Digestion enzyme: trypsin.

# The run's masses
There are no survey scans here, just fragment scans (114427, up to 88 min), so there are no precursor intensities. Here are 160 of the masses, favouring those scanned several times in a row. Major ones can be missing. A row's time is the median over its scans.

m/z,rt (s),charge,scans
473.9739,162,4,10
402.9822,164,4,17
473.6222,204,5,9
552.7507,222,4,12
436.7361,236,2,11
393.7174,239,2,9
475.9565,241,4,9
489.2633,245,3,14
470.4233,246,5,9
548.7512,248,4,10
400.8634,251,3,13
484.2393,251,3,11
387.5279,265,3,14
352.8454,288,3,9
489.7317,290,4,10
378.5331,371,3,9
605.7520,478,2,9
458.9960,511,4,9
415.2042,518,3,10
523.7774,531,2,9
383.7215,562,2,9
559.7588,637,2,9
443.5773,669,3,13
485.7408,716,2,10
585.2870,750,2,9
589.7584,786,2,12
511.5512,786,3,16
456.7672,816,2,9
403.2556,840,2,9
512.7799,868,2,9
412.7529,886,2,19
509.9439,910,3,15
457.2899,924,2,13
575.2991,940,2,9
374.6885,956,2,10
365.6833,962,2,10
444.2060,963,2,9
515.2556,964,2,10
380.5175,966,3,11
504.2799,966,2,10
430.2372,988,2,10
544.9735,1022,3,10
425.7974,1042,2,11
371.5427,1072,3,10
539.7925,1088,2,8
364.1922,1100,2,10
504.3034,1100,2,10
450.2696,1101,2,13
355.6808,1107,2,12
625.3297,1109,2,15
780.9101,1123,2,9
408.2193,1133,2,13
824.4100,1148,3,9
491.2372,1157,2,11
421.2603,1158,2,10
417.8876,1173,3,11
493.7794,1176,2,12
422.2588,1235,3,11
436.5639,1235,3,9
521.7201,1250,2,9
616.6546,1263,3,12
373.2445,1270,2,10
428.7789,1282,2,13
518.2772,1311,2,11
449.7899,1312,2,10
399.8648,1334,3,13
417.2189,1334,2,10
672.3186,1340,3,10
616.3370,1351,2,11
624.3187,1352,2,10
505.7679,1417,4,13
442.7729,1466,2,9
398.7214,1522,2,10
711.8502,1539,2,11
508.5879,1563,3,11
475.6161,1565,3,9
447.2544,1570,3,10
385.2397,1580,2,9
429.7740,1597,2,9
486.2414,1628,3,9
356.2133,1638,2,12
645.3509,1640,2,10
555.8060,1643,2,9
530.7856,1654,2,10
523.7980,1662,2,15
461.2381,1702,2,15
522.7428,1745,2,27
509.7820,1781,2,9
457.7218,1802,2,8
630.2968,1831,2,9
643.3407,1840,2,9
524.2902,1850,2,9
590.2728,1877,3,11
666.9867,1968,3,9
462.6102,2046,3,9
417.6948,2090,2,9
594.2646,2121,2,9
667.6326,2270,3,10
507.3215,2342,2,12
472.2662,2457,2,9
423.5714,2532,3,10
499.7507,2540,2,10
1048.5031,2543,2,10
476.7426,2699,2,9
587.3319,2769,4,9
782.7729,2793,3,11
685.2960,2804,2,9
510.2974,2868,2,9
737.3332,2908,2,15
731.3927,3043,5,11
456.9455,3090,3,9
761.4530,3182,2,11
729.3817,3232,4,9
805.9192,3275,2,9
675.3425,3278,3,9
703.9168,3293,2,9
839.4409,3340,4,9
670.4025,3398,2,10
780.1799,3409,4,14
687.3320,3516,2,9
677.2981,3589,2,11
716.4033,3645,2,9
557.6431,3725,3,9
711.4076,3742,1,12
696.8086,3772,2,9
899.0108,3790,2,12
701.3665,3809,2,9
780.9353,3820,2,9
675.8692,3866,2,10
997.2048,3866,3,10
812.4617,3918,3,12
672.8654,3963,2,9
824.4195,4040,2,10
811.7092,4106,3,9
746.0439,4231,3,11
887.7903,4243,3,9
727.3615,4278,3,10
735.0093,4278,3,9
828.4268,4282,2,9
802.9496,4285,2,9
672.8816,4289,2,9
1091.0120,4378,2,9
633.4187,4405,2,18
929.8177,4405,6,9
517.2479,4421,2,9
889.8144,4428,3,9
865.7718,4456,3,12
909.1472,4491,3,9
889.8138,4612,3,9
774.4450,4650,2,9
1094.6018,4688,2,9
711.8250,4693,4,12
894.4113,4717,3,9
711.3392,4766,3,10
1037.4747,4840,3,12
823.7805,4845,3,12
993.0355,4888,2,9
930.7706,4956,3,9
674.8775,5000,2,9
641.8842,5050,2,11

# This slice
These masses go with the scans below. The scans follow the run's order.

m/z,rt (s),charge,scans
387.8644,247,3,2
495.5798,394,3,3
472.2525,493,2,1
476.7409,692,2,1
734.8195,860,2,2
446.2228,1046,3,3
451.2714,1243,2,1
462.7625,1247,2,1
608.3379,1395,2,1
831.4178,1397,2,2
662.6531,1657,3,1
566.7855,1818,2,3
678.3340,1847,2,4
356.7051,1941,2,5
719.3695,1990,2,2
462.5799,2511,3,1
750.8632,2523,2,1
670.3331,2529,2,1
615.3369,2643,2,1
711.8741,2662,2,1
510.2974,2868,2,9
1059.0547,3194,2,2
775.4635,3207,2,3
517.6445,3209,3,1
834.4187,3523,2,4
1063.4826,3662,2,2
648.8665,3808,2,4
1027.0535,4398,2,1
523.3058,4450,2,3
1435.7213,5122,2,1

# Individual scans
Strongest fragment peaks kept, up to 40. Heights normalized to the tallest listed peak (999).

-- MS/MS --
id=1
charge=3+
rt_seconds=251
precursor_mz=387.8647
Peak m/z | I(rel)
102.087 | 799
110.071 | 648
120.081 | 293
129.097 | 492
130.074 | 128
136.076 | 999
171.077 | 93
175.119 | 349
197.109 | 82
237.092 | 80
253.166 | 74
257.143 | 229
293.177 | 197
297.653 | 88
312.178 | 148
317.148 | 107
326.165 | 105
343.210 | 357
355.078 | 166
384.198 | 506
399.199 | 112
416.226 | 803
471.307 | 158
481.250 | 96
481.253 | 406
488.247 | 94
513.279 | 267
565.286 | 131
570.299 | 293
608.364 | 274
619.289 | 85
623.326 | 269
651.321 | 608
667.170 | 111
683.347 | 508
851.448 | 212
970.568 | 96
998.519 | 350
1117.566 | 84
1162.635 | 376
Peptide: YFNEHKPAR
How sure: 99%
What each peak is:
m/z 110.071: Imm-H
m/z 120.081: Imm-F
m/z 136.076: Imm-Y
m/z 175.119: y1
m/z 343.210: y3
m/z 471.307: y4
m/z 608.364: y5
m/z 851.448: y7
m/z 998.519: y8

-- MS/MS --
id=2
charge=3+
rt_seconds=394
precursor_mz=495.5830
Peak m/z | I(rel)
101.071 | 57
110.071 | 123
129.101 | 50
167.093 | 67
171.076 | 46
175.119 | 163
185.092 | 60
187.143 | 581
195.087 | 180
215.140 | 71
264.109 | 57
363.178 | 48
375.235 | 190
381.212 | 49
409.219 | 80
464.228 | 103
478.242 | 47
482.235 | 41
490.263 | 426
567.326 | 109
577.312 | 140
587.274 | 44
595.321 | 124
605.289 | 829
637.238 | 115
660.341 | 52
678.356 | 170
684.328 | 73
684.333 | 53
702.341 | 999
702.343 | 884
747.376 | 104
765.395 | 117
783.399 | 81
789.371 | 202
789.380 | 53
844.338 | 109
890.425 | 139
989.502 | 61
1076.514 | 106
Peptide: TIGHSVTSPDDTVR
How sure: 99%
What each peak is:
m/z 110.071: Imm-H
m/z 167.093: internal GH-CO
m/z 175.119: y1
m/z 185.092: internal SP
m/z 187.143: a2
m/z 195.087: internal GH
m/z 215.140: b2
m/z 375.235: y3
m/z 409.219: b4
m/z 478.242: b5-H2O
m/z 490.263: y4
m/z 567.326: a6
m/z 577.312: b6-H2O
m/z 587.274: y5-H2O
m/z 595.321: b6
m/z 605.289: y5
m/z 678.356: b7-H2O
m/z 684.333: y6-H2O
m/z 702.341: y6
m/z 765.395: b8-H2O
m/z 783.399: b8
m/z 789.371: y7
m/z 890.425: y8
m/z 1076.514: y10

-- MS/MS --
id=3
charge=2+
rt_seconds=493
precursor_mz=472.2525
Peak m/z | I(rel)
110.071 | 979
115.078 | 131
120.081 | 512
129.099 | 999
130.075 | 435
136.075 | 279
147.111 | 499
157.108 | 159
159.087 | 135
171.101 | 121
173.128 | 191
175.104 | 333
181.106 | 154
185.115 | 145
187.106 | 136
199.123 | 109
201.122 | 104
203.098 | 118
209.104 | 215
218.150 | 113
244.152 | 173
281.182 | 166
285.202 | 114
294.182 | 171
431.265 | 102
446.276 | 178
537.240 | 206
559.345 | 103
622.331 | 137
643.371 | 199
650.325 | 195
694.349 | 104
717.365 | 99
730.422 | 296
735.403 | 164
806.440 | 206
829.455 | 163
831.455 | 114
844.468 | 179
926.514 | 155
Peptide: HAVDGGIFK
How sure: 99%
What each peak is:
m/z 110.071: Imm-H
m/z 120.081: Imm-F
m/z 147.111: y1
m/z 181.106: a2
m/z 203.098: b4-H2O++
m/z 209.104: b2
m/z 294.182: y2
m/z 446.276: y4-H2O
m/z 537.240: b6
m/z 622.331: a7
m/z 650.325: b7
m/z 735.403: y7
m/z 806.440: y8

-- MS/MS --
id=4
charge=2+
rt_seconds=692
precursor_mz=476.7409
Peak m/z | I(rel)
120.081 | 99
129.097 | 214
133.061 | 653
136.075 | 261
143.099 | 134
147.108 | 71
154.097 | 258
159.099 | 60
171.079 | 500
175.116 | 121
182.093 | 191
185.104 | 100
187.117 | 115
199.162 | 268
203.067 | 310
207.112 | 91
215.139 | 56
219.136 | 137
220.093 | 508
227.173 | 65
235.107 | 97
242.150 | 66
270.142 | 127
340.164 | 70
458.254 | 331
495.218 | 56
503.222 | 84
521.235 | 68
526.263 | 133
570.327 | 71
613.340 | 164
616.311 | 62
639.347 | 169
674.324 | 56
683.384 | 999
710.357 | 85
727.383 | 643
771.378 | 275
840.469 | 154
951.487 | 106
Peptide: YAGQTIVSN
How sure: 99%
What each peak is:
m/z 133.061: y1
m/z 136.075: Imm-Y
m/z 203.067: y2-NH3
m/z 207.112: a2
m/z 220.093: y2
m/z 235.107: b2
m/z 503.222: b5-H2O
m/z 521.235: b5
m/z 616.311: b6-H2O

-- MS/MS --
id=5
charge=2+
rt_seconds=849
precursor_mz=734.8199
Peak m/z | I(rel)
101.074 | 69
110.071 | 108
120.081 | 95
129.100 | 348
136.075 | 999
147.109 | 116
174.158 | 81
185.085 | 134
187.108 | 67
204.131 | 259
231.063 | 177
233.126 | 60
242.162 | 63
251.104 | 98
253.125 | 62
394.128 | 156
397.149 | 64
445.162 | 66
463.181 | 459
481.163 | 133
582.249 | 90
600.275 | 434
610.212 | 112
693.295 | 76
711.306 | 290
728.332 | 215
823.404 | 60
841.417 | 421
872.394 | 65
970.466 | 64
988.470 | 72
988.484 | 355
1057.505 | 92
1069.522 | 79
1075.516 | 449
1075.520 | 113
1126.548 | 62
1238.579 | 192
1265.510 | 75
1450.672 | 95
Peptide: DDYSFIQHGSDGK
How sure: 99%
What each peak is:
m/z 110.071: Imm-H
m/z 120.081: Imm-F
m/z 136.075: Imm-Y
m/z 187.108: y2-NH3
m/z 231.063: b2
m/z 251.104: internal YS
m/z 394.128: b3
m/z 397.149: internal HGSD
m/z 600.275: y6
m/z 610.212: b5-H2O
m/z 711.306: y7-NH3
m/z 728.332: y7
m/z 823.404: y8-H2O
m/z 841.417: y8
m/z 970.466: y9-H2O
m/z 988.484: y9
m/z 1057.505: y10-H2O
m/z 1075.516: y10
m/z 1238.579: y11
m/z 1265.510: b11

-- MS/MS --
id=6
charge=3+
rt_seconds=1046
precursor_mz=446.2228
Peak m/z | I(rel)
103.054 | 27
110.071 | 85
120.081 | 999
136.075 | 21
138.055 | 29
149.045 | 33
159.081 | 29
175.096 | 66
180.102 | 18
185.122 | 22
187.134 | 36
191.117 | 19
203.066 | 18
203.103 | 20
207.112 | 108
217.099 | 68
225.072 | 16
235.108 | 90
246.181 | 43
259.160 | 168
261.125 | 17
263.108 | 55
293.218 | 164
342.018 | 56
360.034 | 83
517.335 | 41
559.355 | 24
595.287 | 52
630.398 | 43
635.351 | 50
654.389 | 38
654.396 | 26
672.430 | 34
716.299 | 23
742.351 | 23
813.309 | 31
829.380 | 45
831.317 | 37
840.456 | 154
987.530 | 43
Peptide: FDSFGEHSALVK
How sure: 99%
What each peak is:
m/z 110.071: Imm-H
m/z 120.081: Imm-F
m/z 203.066: internal DS
m/z 235.108: a2
m/z 246.181: y2
m/z 263.108: b2
m/z 517.335: y5
m/z 595.287: y11++
m/z 654.396: y6
m/z 840.456: y8
m/z 987.530: y9

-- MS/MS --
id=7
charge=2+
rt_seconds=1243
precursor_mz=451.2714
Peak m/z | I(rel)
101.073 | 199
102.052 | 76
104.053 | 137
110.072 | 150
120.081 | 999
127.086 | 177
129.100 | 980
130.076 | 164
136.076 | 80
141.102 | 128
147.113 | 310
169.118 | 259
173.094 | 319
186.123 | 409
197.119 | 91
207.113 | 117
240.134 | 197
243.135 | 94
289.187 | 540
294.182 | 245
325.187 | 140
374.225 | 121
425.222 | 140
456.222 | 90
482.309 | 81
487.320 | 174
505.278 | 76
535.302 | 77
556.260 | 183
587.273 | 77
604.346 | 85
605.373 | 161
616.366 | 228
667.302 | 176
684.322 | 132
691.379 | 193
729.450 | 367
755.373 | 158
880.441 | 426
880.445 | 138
Peptide: TALEIAGVK
How sure: 98%
What each peak is:
m/z 129.100: y1-H2O
m/z 147.113: y1
m/z 173.094: b2
m/z 487.320: y5
m/z 616.366: y6
m/z 729.450: y7

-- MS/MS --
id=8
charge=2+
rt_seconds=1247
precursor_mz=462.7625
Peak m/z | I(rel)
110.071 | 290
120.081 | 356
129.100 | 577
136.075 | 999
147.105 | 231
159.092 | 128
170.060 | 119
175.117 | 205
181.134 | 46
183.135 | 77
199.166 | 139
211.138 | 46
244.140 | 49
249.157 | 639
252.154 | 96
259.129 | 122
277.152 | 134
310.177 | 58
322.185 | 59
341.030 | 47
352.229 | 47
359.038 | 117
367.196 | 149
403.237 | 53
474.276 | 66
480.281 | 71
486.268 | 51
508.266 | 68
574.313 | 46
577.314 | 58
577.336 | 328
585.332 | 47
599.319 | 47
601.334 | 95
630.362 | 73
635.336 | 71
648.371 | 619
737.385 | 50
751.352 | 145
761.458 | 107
Peptide: YIAPLGYK
How sure: 99%
What each peak is:
m/z 136.075: Imm-Y
m/z 249.157: a2
m/z 277.152: b2
m/z 310.177: y2
m/z 367.196: y3
m/z 480.281: y4
m/z 577.336: y5
m/z 648.371: y6
m/z 761.458: y7

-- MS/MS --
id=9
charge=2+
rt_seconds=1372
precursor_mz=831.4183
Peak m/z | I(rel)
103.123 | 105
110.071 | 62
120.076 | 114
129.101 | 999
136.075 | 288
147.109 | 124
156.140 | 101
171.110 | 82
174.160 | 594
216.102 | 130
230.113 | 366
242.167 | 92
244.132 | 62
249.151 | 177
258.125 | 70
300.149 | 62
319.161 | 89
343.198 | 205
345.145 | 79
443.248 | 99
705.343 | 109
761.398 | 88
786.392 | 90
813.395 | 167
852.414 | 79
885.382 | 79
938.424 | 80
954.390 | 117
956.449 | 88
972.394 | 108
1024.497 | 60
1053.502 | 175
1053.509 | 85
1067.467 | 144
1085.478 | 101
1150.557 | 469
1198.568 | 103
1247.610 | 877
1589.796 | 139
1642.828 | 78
Peptide: TQLAPPPAASYSQAMK selected as M+1
How sure: 90%
What each peak is:
m/z 129.101: y1-H2O
m/z 136.075: Imm-Y
m/z 230.113: b2
m/z 343.198: b3
m/z 956.449: y9
m/z 1053.502: y10
m/z 1150.557: y11
m/z 1247.610: y12

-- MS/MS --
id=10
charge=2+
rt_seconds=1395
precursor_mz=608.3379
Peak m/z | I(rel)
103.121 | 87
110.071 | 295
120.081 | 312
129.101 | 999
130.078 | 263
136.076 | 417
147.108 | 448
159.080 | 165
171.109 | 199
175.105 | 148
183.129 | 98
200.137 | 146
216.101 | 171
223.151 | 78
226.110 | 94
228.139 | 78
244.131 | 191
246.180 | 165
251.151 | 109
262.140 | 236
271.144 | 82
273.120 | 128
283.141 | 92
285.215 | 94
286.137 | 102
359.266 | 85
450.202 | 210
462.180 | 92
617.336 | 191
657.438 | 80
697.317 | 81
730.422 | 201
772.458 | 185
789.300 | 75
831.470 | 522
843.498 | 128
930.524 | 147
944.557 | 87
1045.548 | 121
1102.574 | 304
Peptide: LGDSADNALLVK
How sure: 90%
What each peak is:
m/z 129.101: y1-H2O
m/z 246.180: y2
m/z 286.137: b3
m/z 359.266: y3
m/z 657.438: y6
m/z 772.458: y7
m/z 843.498: y8
m/z 930.524: y9
m/z 1045.548: y10
m/z 1102.574: y11

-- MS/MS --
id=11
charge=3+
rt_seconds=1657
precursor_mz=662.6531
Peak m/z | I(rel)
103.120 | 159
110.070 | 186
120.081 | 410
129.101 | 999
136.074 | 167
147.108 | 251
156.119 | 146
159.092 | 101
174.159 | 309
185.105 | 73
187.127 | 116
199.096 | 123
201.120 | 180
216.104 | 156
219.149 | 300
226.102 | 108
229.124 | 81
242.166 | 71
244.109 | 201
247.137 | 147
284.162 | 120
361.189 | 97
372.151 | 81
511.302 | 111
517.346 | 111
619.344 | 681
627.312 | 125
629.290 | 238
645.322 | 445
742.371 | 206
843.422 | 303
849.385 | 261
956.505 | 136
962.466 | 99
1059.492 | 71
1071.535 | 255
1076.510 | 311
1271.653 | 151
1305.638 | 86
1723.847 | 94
Peptide: NEQQDVSIDLTLSEEHK selected as M+1
How sure: 90%
What each peak is:
m/z 110.070: Imm-H
m/z 129.101: y1-H2O
m/z 372.151: b3
m/z 629.290: y5
m/z 742.371: y6
m/z 843.422: y7
m/z 956.505: y8
m/z 1071.535: y9
m/z 1271.653: y11
m/z 1723.847: y15-H2O

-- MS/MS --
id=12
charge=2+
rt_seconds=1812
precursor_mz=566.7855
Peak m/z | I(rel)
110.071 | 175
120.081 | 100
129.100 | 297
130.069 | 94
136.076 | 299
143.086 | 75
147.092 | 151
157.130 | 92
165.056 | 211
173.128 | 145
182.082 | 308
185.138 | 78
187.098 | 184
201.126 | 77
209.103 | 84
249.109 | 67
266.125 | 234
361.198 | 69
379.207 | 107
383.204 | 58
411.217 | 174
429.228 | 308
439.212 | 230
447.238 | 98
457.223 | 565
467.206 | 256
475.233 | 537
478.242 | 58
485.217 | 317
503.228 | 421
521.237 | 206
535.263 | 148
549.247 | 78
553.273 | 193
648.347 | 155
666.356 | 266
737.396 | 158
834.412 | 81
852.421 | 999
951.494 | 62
Peptide: HQLSSLADVY
How sure: 99%
What each peak is:
m/z 110.071: Imm-H
m/z 136.076: Imm-Y
m/z 173.128: internal LS-CO
m/z 182.082: y1
m/z 201.126: internal LS
m/z 266.125: b2
m/z 361.198: b3-H2O
m/z 379.207: b3
m/z 535.263: b5-H2O
m/z 553.273: b5
m/z 648.347: b6-H2O
m/z 666.356: b6
m/z 737.396: b7
m/z 834.412: b8-H2O
m/z 852.421: b8
m/z 951.494: b9

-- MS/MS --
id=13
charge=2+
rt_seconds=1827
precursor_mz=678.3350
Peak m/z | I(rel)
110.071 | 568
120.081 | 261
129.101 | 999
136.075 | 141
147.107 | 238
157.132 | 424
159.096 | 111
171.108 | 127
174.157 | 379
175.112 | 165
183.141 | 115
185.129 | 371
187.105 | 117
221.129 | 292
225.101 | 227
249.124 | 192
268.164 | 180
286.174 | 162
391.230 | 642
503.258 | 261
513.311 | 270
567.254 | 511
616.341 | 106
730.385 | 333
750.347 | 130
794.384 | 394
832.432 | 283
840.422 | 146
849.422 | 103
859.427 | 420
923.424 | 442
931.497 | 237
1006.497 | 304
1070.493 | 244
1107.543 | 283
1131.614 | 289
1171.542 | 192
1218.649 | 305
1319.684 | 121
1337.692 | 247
Peptide: ALTFENISTM(+15.99)GR
How sure: 90%
What each peak is:
m/z 120.081: Imm-F
m/z 157.132: a2
m/z 185.129: b2
m/z 268.164: b3-H2O
m/z 286.174: b3
m/z 503.258: y5-CH4SO
m/z 567.254: y5
m/z 616.341: y6-CH4SO
m/z 730.385: y7-CH4SO
m/z 794.384: y7
m/z 859.427: b8-NH3
m/z 923.424: y8
m/z 1006.497: y9-CH4SO
m/z 1070.493: y9
m/z 1107.543: y10-CH4SO
m/z 1171.542: y10

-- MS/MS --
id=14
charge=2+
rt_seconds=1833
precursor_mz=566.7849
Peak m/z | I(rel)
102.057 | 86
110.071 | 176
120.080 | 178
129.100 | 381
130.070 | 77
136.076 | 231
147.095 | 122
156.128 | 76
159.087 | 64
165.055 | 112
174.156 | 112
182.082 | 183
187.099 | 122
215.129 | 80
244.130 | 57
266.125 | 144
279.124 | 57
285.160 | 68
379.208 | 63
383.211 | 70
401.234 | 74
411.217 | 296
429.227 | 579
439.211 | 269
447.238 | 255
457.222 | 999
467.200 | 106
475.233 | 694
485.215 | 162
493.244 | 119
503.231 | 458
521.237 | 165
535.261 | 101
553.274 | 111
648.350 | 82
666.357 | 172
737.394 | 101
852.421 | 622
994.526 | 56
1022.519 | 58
The same precursor as scan 12 and at about the same time. Recurring here: that scan's b2, b3, b5, b6, b7, b8 and y1.
Peptide: HQLSSLADVY
How sure: 99%
What each peak is:
m/z 110.071: Imm-H
m/z 136.076: Imm-Y
m/z 182.082: y1
m/z 266.125: b2
m/z 379.208: b3
m/z 535.261: b5-H2O
m/z 553.274: b5
m/z 648.350: b6-H2O
m/z 666.357: b6
m/z 737.394: b7
m/z 852.421: b8

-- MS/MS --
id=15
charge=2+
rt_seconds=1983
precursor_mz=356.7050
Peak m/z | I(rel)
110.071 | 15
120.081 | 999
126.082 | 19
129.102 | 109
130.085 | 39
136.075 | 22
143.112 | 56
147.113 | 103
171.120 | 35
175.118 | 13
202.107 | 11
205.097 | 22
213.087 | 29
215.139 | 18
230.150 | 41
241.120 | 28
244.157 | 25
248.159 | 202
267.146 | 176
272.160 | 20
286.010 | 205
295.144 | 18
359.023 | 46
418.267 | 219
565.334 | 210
Peptide: no reliable match

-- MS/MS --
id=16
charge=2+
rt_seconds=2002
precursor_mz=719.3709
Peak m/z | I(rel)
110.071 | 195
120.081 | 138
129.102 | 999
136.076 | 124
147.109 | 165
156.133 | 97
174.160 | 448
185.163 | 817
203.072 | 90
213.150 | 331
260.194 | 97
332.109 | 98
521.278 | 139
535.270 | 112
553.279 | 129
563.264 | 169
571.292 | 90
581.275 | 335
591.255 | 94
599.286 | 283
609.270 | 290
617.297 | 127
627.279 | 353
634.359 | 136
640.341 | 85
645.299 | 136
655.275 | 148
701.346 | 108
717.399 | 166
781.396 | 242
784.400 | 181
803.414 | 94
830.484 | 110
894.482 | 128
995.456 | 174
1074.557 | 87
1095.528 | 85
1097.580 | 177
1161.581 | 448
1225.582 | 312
Peptide: LVSDEIM(+15.99)INM(+15.99)IK
How sure: 99%
What each peak is:
m/z 129.102: y1-H2O
m/z 185.163: a2
m/z 260.194: y2
m/z 332.109: internal SDE
m/z 521.278: y4
m/z 634.359: y5
m/z 717.399: y6-CH4SO
m/z 781.396: y6
m/z 830.484: y7-CH4SO
m/z 894.482: y7
m/z 1074.557: y9-CH4SO
m/z 1161.581: y10-CH4SO
m/z 1225.582: y10

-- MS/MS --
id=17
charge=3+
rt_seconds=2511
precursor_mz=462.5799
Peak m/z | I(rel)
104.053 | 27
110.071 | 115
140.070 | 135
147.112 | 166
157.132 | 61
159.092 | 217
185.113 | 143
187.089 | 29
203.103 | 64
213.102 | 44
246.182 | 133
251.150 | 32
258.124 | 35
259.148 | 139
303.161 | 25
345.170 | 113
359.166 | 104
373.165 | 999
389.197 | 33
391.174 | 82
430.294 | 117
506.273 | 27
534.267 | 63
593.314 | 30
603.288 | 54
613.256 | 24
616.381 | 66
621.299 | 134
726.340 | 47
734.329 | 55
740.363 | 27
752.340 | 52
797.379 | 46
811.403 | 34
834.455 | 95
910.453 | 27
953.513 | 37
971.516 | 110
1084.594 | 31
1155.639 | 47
Peptide: ETALHSMWAIVK
How sure: 99%
What each peak is:
m/z 104.053: Imm-M
m/z 110.071: Imm-H
m/z 147.112: y1
m/z 159.092: Imm-W
m/z 203.103: a2
m/z 246.182: y2
m/z 430.294: y4
m/z 534.267: b5-H2O
m/z 616.381: y5
m/z 621.299: b6-H2O
m/z 752.340: b7-H2O
m/z 834.455: y7
m/z 953.513: y8-H2O
m/z 971.516: y8
m/z 1084.594: y9
m/z 1155.639: y10

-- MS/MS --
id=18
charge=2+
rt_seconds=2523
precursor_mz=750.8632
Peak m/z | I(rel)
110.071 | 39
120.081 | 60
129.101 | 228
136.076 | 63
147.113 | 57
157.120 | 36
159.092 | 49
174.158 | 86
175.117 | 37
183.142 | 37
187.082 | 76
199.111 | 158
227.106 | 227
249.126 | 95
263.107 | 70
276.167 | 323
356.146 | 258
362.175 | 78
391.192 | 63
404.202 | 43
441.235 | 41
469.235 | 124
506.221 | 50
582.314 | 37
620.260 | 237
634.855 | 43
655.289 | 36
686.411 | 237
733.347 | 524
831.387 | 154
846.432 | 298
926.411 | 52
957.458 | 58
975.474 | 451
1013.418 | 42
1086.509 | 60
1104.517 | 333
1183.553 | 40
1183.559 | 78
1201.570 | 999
Peptide: ADLPEEILNDDTR
How sure: 99%
What each peak is:
m/z 175.117: y1
m/z 276.167: y2
m/z 356.146: internal PEE
m/z 391.192: y3
m/z 506.221: y4
m/z 582.314: internal PEEIL
m/z 620.260: y5
m/z 655.289: b6
m/z 733.347: y6
m/z 846.432: y7
m/z 957.458: y8-H2O
m/z 975.474: y8
m/z 1086.509: y9-H2O
m/z 1104.517: y9
m/z 1183.559: y10-H2O
m/z 1201.570: y10

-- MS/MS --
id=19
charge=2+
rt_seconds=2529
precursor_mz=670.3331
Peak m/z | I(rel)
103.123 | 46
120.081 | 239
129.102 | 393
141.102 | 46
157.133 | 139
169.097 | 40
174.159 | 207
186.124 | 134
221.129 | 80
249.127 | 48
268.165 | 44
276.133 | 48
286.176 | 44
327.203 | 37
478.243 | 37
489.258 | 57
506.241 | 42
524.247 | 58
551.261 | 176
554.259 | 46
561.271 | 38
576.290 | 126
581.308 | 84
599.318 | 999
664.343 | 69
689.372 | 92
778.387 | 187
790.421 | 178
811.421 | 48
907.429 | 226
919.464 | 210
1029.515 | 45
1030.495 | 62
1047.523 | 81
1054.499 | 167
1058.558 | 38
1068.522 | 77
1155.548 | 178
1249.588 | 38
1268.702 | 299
Against scan 13, this peptide measures about 16.00 Da lighter. Shared peaks include scan 13's b3. Moved by the same mass: scan 13's y5 to 551.261, y7 to 778.387, y8 to 907.429, y9 to 1054.499, y10 to 1155.548.
Peptide: ALTFENISTMGR
How sure: 90%
What each peak is:
m/z 120.081: Imm-F
m/z 157.133: a2
m/z 268.165: b3-H2O
m/z 286.176: b3
m/z 551.261: y5
m/z 664.343: y6
m/z 778.387: y7
m/z 907.429: y8
m/z 1054.499: y9
m/z 1155.548: y10

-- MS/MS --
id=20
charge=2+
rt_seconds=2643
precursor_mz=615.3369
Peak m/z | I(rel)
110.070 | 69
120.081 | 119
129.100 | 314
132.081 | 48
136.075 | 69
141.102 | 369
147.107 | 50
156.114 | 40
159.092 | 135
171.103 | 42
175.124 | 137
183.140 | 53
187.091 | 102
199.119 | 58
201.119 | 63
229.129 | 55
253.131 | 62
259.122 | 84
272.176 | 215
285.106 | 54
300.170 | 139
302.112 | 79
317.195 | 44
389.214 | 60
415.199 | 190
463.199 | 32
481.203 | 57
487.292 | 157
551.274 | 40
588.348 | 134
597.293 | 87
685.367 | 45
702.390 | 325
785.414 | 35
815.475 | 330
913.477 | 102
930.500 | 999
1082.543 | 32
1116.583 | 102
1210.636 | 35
Peptide: LWDLNTGIAAR
How sure: 99%
What each peak is:
m/z 159.092: Imm-W
m/z 229.129: y2-NH3
m/z 272.176: a2
m/z 300.170: b2
m/z 302.112: internal WD
m/z 317.195: y3
m/z 415.199: b3
m/z 487.292: y5
m/z 588.348: y6
m/z 685.367: y7-NH3
m/z 702.390: y7
m/z 815.475: y8
m/z 913.477: b8
m/z 930.500: y9
m/z 1116.583: y10

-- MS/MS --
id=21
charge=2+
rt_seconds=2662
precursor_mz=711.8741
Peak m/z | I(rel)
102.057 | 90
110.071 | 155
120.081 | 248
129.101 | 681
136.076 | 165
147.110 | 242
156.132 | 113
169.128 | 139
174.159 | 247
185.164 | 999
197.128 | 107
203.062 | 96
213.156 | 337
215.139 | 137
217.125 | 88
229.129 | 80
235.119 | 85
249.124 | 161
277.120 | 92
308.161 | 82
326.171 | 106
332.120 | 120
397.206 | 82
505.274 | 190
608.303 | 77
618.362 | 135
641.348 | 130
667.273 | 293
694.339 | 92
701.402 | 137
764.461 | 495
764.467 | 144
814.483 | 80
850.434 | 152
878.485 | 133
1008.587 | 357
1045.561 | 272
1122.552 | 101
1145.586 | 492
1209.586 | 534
Peptide: LVSDEIM(+15.99)INMIK selected as M+1
How sure: 90%
What each peak is:
m/z 129.101: y1-H2O
m/z 185.164: a2
m/z 213.156: b2
m/z 397.206: b4-H2O
m/z 505.274: y4
m/z 618.362: y5
m/z 701.402: y6-CH4SO
m/z 814.483: y7-CH4SO
m/z 878.485: y7
m/z 1122.552: y9
m/z 1145.586: y10-CH4SO
m/z 1209.586: y10

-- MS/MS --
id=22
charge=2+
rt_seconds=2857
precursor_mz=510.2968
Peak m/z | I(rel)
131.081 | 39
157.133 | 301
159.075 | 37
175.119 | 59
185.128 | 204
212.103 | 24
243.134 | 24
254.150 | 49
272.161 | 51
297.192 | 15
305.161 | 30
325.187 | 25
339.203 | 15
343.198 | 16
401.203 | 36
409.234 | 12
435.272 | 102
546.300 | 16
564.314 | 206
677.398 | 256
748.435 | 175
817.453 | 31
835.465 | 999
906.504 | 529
Peptide: IASALEIFR
How sure: 99%
What each peak is:
m/z 131.081: internal AS-CO
m/z 157.133: a2
m/z 159.075: internal AS
m/z 175.119: y1
m/z 185.128: b2
m/z 243.134: internal LE
m/z 254.150: b3-H2O
m/z 272.161: b3
m/z 305.161: y2-NH3
m/z 325.187: b4-H2O
m/z 339.203: y5++
m/z 343.198: b4
m/z 401.203: internal SALE
m/z 409.234: y7-H2O++
m/z 435.272: y3
m/z 546.300: y4-H2O
m/z 564.314: y4
m/z 677.398: y5
m/z 748.435: y6
m/z 817.453: y7-H2O
m/z 835.465: y7
m/z 906.504: y8

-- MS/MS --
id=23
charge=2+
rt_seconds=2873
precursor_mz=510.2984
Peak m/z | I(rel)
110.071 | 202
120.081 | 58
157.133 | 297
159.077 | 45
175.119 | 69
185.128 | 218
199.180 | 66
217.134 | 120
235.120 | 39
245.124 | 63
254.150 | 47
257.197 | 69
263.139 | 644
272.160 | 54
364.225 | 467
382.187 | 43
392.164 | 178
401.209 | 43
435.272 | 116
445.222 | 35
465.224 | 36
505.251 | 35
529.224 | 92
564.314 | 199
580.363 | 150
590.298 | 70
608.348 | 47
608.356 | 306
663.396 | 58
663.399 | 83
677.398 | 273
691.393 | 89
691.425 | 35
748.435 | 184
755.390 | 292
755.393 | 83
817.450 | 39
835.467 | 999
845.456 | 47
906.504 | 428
Same precursor as scan 22 and at about the same time. Recurring here: that scan's b3, y1, y3, y4, y5, y6, y7 and y8.
Peptide: IASALEIFR
How sure: 99%
What each peak is:
m/z 120.081: Imm-F
m/z 157.133: a2
m/z 159.077: internal AS
m/z 175.119: y1
m/z 185.128: b2
m/z 254.150: b3-H2O
m/z 272.160: b3
m/z 435.272: y3
m/z 564.314: y4
m/z 677.398: y5
m/z 748.435: y6
m/z 817.450: y7-H2O
m/z 835.467: y7
m/z 906.504: y8

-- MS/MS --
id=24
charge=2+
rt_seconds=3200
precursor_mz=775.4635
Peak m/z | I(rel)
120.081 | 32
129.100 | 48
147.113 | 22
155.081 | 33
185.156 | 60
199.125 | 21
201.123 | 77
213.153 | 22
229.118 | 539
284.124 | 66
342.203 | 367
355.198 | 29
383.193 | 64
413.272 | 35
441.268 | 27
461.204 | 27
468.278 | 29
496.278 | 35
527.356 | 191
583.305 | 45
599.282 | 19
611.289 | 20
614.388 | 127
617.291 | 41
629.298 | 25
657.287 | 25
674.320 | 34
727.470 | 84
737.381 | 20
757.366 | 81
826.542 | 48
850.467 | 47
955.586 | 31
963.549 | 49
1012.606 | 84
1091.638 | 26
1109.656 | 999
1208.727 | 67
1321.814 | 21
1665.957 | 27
Peptide: VEIVPGEVISPGLIK
How sure: 99%
What each peak is:
m/z 147.113: y1
m/z 155.081: internal PG
m/z 201.123: a2
m/z 229.118: b2
m/z 284.124: internal PGE
m/z 342.203: b3
m/z 355.198: internal ISPG
m/z 383.193: internal VPGE
m/z 413.272: y4-NH3
m/z 441.268: b4
m/z 496.278: internal PGEVI
m/z 527.356: y5
m/z 583.305: internal PGEVIS
m/z 614.388: y6
m/z 727.470: y7
m/z 826.542: y8
m/z 955.586: y9
m/z 1012.606: y10
m/z 1091.638: y11-H2O
m/z 1109.656: y11
m/z 1208.727: y12
m/z 1321.814: y13

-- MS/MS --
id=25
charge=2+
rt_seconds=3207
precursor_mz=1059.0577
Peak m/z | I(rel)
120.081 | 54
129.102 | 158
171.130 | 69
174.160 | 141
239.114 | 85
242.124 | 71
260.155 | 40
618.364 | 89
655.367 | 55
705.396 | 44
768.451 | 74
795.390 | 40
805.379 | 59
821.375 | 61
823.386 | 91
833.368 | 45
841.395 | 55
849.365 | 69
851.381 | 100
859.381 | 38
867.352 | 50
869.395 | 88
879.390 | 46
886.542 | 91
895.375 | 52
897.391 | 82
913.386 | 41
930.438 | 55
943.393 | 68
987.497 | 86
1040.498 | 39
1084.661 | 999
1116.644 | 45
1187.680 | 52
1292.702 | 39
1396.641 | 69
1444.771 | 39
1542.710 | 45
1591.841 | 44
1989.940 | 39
Peptide: THSSIFDAAAGIQLSPQFVK
How sure: 90%
What each peak is:
m/z 120.081: Imm-F
m/z 129.102: y1-H2O
m/z 239.114: b2
m/z 618.364: y5
m/z 705.396: y6
m/z 841.395: b8-H2O
m/z 859.381: b8
m/z 930.438: b9
m/z 1040.498: b11-H2O
m/z 1116.644: y10
m/z 1187.680: y11
m/z 1444.771: y14
m/z 1591.841: y15

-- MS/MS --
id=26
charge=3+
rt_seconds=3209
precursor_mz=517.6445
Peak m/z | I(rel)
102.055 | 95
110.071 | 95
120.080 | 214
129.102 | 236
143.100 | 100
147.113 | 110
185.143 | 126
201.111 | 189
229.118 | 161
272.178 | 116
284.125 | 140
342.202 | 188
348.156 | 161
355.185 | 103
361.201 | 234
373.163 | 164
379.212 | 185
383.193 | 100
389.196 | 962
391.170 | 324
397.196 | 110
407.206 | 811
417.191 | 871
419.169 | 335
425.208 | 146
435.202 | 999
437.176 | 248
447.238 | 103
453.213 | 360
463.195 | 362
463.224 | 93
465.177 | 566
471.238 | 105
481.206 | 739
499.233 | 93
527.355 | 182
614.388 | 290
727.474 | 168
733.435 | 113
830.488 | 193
Peptide: VEIVPGEVISPGLIK selected as M+1
How sure: 90%
What each peak is:
m/z 102.055: Imm-E
m/z 129.102: y1-H2O
m/z 147.113: y1
m/z 229.118: b2
m/z 342.202: b3
m/z 527.355: y5
m/z 614.388: y6
m/z 727.474: y7

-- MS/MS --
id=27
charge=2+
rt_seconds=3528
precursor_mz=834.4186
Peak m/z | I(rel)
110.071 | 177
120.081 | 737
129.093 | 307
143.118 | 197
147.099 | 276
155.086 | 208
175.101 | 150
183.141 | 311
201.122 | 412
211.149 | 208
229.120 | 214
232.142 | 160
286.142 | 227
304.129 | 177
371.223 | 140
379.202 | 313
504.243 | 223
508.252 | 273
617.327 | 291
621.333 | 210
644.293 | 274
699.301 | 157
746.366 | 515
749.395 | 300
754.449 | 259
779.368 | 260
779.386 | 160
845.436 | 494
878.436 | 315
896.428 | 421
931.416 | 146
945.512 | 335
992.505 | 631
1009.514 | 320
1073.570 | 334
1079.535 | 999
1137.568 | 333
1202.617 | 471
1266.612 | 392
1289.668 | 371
Peptide: SSFGPLSFVELNNEK
How sure: 99%
What each peak is:
m/z 120.081: Imm-F
m/z 304.129: b3-H2O
m/z 504.243: y4
m/z 617.327: y5
m/z 746.366: y6
m/z 845.436: y7
m/z 992.505: y8
m/z 1079.535: y9
m/z 1289.668: y11

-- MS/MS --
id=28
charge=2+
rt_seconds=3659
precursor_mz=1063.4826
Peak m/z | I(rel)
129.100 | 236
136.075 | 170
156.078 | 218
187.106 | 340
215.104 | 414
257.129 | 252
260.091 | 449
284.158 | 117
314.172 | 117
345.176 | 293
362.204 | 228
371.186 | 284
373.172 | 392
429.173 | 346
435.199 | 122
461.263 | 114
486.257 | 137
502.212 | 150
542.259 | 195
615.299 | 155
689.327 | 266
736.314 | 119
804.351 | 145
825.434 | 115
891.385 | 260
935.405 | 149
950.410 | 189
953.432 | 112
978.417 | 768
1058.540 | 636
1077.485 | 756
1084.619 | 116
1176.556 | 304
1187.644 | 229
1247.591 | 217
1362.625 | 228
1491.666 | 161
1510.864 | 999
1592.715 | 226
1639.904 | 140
Peptide: DVVGYTEDAVVSSDFLGDTH
How sure: 99%
What each peak is:
m/z 136.075: Imm-Y
m/z 156.078: y1
m/z 187.106: a2
m/z 215.104: b2
m/z 257.129: y2
m/z 314.172: b3
m/z 429.173: y4
m/z 542.259: y5
m/z 615.299: y12-H2O++
m/z 689.327: y6
m/z 804.351: y7
m/z 891.385: y8
m/z 950.410: b9
m/z 978.417: y9
m/z 1077.485: y10
m/z 1176.556: y11
m/z 1247.591: y12
m/z 1362.625: y13
m/z 1491.666: y14
m/z 1592.715: y15

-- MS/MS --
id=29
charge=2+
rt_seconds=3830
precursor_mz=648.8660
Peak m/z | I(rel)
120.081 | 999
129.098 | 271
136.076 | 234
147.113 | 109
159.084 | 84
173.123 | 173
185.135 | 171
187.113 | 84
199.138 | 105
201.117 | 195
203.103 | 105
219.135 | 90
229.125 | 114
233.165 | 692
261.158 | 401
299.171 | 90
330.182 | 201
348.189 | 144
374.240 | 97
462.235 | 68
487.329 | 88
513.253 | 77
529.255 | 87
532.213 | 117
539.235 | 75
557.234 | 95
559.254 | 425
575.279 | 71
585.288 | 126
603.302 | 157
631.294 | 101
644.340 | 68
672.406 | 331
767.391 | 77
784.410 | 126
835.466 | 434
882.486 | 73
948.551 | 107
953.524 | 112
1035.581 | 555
Peptide: FLAKSDFLINK selected as M+1
How sure: 85%
Also possible: something unlisted 15%
What each peak is:
m/z 120.081: Imm-F
m/z 147.113: y1
m/z 233.165: a2
m/z 261.158: b2
m/z 374.240: y3
m/z 487.329: y4
m/z 644.340: b6-H2O
m/z 1035.581: b9

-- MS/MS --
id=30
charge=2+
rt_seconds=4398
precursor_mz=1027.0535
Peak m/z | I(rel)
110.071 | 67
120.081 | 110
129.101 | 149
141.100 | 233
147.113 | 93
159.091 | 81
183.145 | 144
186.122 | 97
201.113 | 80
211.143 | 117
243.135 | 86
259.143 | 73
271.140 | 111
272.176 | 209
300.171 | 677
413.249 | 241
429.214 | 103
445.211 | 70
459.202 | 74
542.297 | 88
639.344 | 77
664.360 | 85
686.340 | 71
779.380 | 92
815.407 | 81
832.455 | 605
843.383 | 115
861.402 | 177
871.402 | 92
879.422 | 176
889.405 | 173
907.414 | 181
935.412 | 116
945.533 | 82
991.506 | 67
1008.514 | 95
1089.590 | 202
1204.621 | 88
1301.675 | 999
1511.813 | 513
Peptide: IWLEPLPDGSLPAFEIQK
How sure: 99%
What each peak is:
m/z 120.081: Imm-F
m/z 129.101: y1-H2O
m/z 147.113: y1
m/z 159.091: Imm-W
m/z 211.143: internal PL
m/z 243.135: internal LE
m/z 272.176: a2
m/z 300.171: b2
m/z 413.249: b3
m/z 429.214: internal WLE
m/z 445.211: internal PAFE
m/z 542.297: b4
m/z 639.344: b5
m/z 664.360: y5
m/z 832.455: y7
m/z 945.533: y8
m/z 1089.590: y10
m/z 1204.621: y11
m/z 1301.675: y12
m/z 1511.813: y14

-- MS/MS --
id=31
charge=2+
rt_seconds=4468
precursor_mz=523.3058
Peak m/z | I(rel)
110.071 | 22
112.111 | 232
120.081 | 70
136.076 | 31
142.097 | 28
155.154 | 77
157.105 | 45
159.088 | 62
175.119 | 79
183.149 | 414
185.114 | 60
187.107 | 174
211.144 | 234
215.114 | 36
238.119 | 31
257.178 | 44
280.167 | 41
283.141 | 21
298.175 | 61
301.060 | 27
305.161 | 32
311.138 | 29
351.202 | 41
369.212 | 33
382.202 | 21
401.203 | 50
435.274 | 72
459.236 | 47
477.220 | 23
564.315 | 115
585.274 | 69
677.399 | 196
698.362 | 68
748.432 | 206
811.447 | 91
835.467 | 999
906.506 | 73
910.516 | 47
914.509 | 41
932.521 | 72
Relative to scan 23, this peptide measures about 26.01 Da heavier. The peaks in common include scan 23's y1, y3, y4, y5, y6, y7 and y8. Moved by the same mass: scan 23's b2 to 211.144, b3 to 298.175.
Peptide: (+26.02)-IASALEIFR
How sure: 65%
Also possible: something unlisted 35%
What each peak is:
m/z 112.111: a1
m/z 120.081: Imm-F
m/z 175.119: y1
m/z 183.149: a2
m/z 211.144: b2
m/z 280.167: b3-H2O
m/z 298.175: b3
m/z 305.161: y2-NH3
m/z 351.202: b4-H2O
m/z 369.212: b4
m/z 401.203: internal SALE
m/z 435.274: y3
m/z 564.315: y4
m/z 677.399: y5
m/z 748.432: y6
m/z 835.467: y7
m/z 906.506: y8

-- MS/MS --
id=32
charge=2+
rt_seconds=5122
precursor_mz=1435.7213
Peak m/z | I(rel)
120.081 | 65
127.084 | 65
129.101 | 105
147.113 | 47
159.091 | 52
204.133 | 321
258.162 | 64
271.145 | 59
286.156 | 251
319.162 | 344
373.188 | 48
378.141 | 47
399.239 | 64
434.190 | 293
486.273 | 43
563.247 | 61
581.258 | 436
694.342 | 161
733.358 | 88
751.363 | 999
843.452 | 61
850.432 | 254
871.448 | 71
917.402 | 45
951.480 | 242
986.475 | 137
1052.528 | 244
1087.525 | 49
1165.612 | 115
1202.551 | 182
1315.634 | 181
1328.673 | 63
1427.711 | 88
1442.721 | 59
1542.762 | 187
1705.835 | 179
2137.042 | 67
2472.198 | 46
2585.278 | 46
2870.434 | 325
Peptide: VWLSFTHDTDILNYLTTVGLFDDGK
How sure: 99%
What each peak is:
m/z 120.081: Imm-F
m/z 129.101: y1-H2O
m/z 147.113: y1
m/z 159.091: Imm-W
m/z 204.133: y2
m/z 258.162: a2
m/z 286.156: b2
m/z 319.162: y3
m/z 399.239: b3
m/z 434.190: y4
m/z 486.273: b4
m/z 563.247: y5-H2O
m/z 581.258: y5
m/z 694.342: y6
m/z 733.358: y7-H2O
m/z 751.363: y7
m/z 843.452: a7
m/z 850.432: y8
m/z 871.448: b7
m/z 951.480: y9
m/z 986.475: b8
m/z 1052.528: y10
m/z 1087.525: b9
m/z 1165.612: y11
m/z 1202.551: b10
m/z 1315.634: b11
m/z 1328.673: y12
m/z 1442.721: y13
m/z 1542.762: b13
m/z 1705.835: b14
m/z 2137.042: y19
m/z 2472.198: y22
m/z 2585.278: y23
m/z 2870.434: precursor

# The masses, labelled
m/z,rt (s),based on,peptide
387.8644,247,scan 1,YFNEHKPAR
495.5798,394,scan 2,TIGHSVTSPDDTVR
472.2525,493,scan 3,HAVDGGIFK
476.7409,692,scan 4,YAGQTIVSN
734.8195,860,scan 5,DDYSFIQHGSDGK
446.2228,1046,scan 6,FDSFGEHSALVK
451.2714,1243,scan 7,TALEIAGVK
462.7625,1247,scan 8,YIAPLGYK
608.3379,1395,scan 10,LGDSADNALLVK
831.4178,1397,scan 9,TQLAPPPAASYSQAMK selected as M+1
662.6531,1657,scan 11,NEQQDVSIDLTLSEEHK selected as M+1
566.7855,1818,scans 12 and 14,HQLSSLADVY
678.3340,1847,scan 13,ALTFENISTM(+15.99)GR
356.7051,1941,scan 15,unknown
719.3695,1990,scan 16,LVSDEIM(+15.99)INM(+15.99)IK
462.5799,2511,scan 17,ETALHSMWAIVK
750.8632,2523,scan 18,ADLPEEILNDDTR
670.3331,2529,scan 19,ALTFENISTMGR
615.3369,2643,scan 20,LWDLNTGIAAR
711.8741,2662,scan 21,LVSDEIM(+15.99)INMIK selected as M+1
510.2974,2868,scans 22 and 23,IASALEIFR
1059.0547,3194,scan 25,THSSIFDAAAGIQLSPQFVK
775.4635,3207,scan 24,VEIVPGEVISPGLIK
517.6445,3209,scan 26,VEIVPGEVISPGLIK selected as M+1
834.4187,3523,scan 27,SSFGPLSFVELNNEK
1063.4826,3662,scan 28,DVVGYTEDAVVSSDFLGDTH
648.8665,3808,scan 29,FLAKSDFLINK selected as M+1
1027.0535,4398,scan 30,IWLEPLPDGSLPAFEIQK
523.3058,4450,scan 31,(+26.02)-IASALEIFR (uncertain)
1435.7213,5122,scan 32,VWLSFTHDTDILNYLTTVGLFDDGK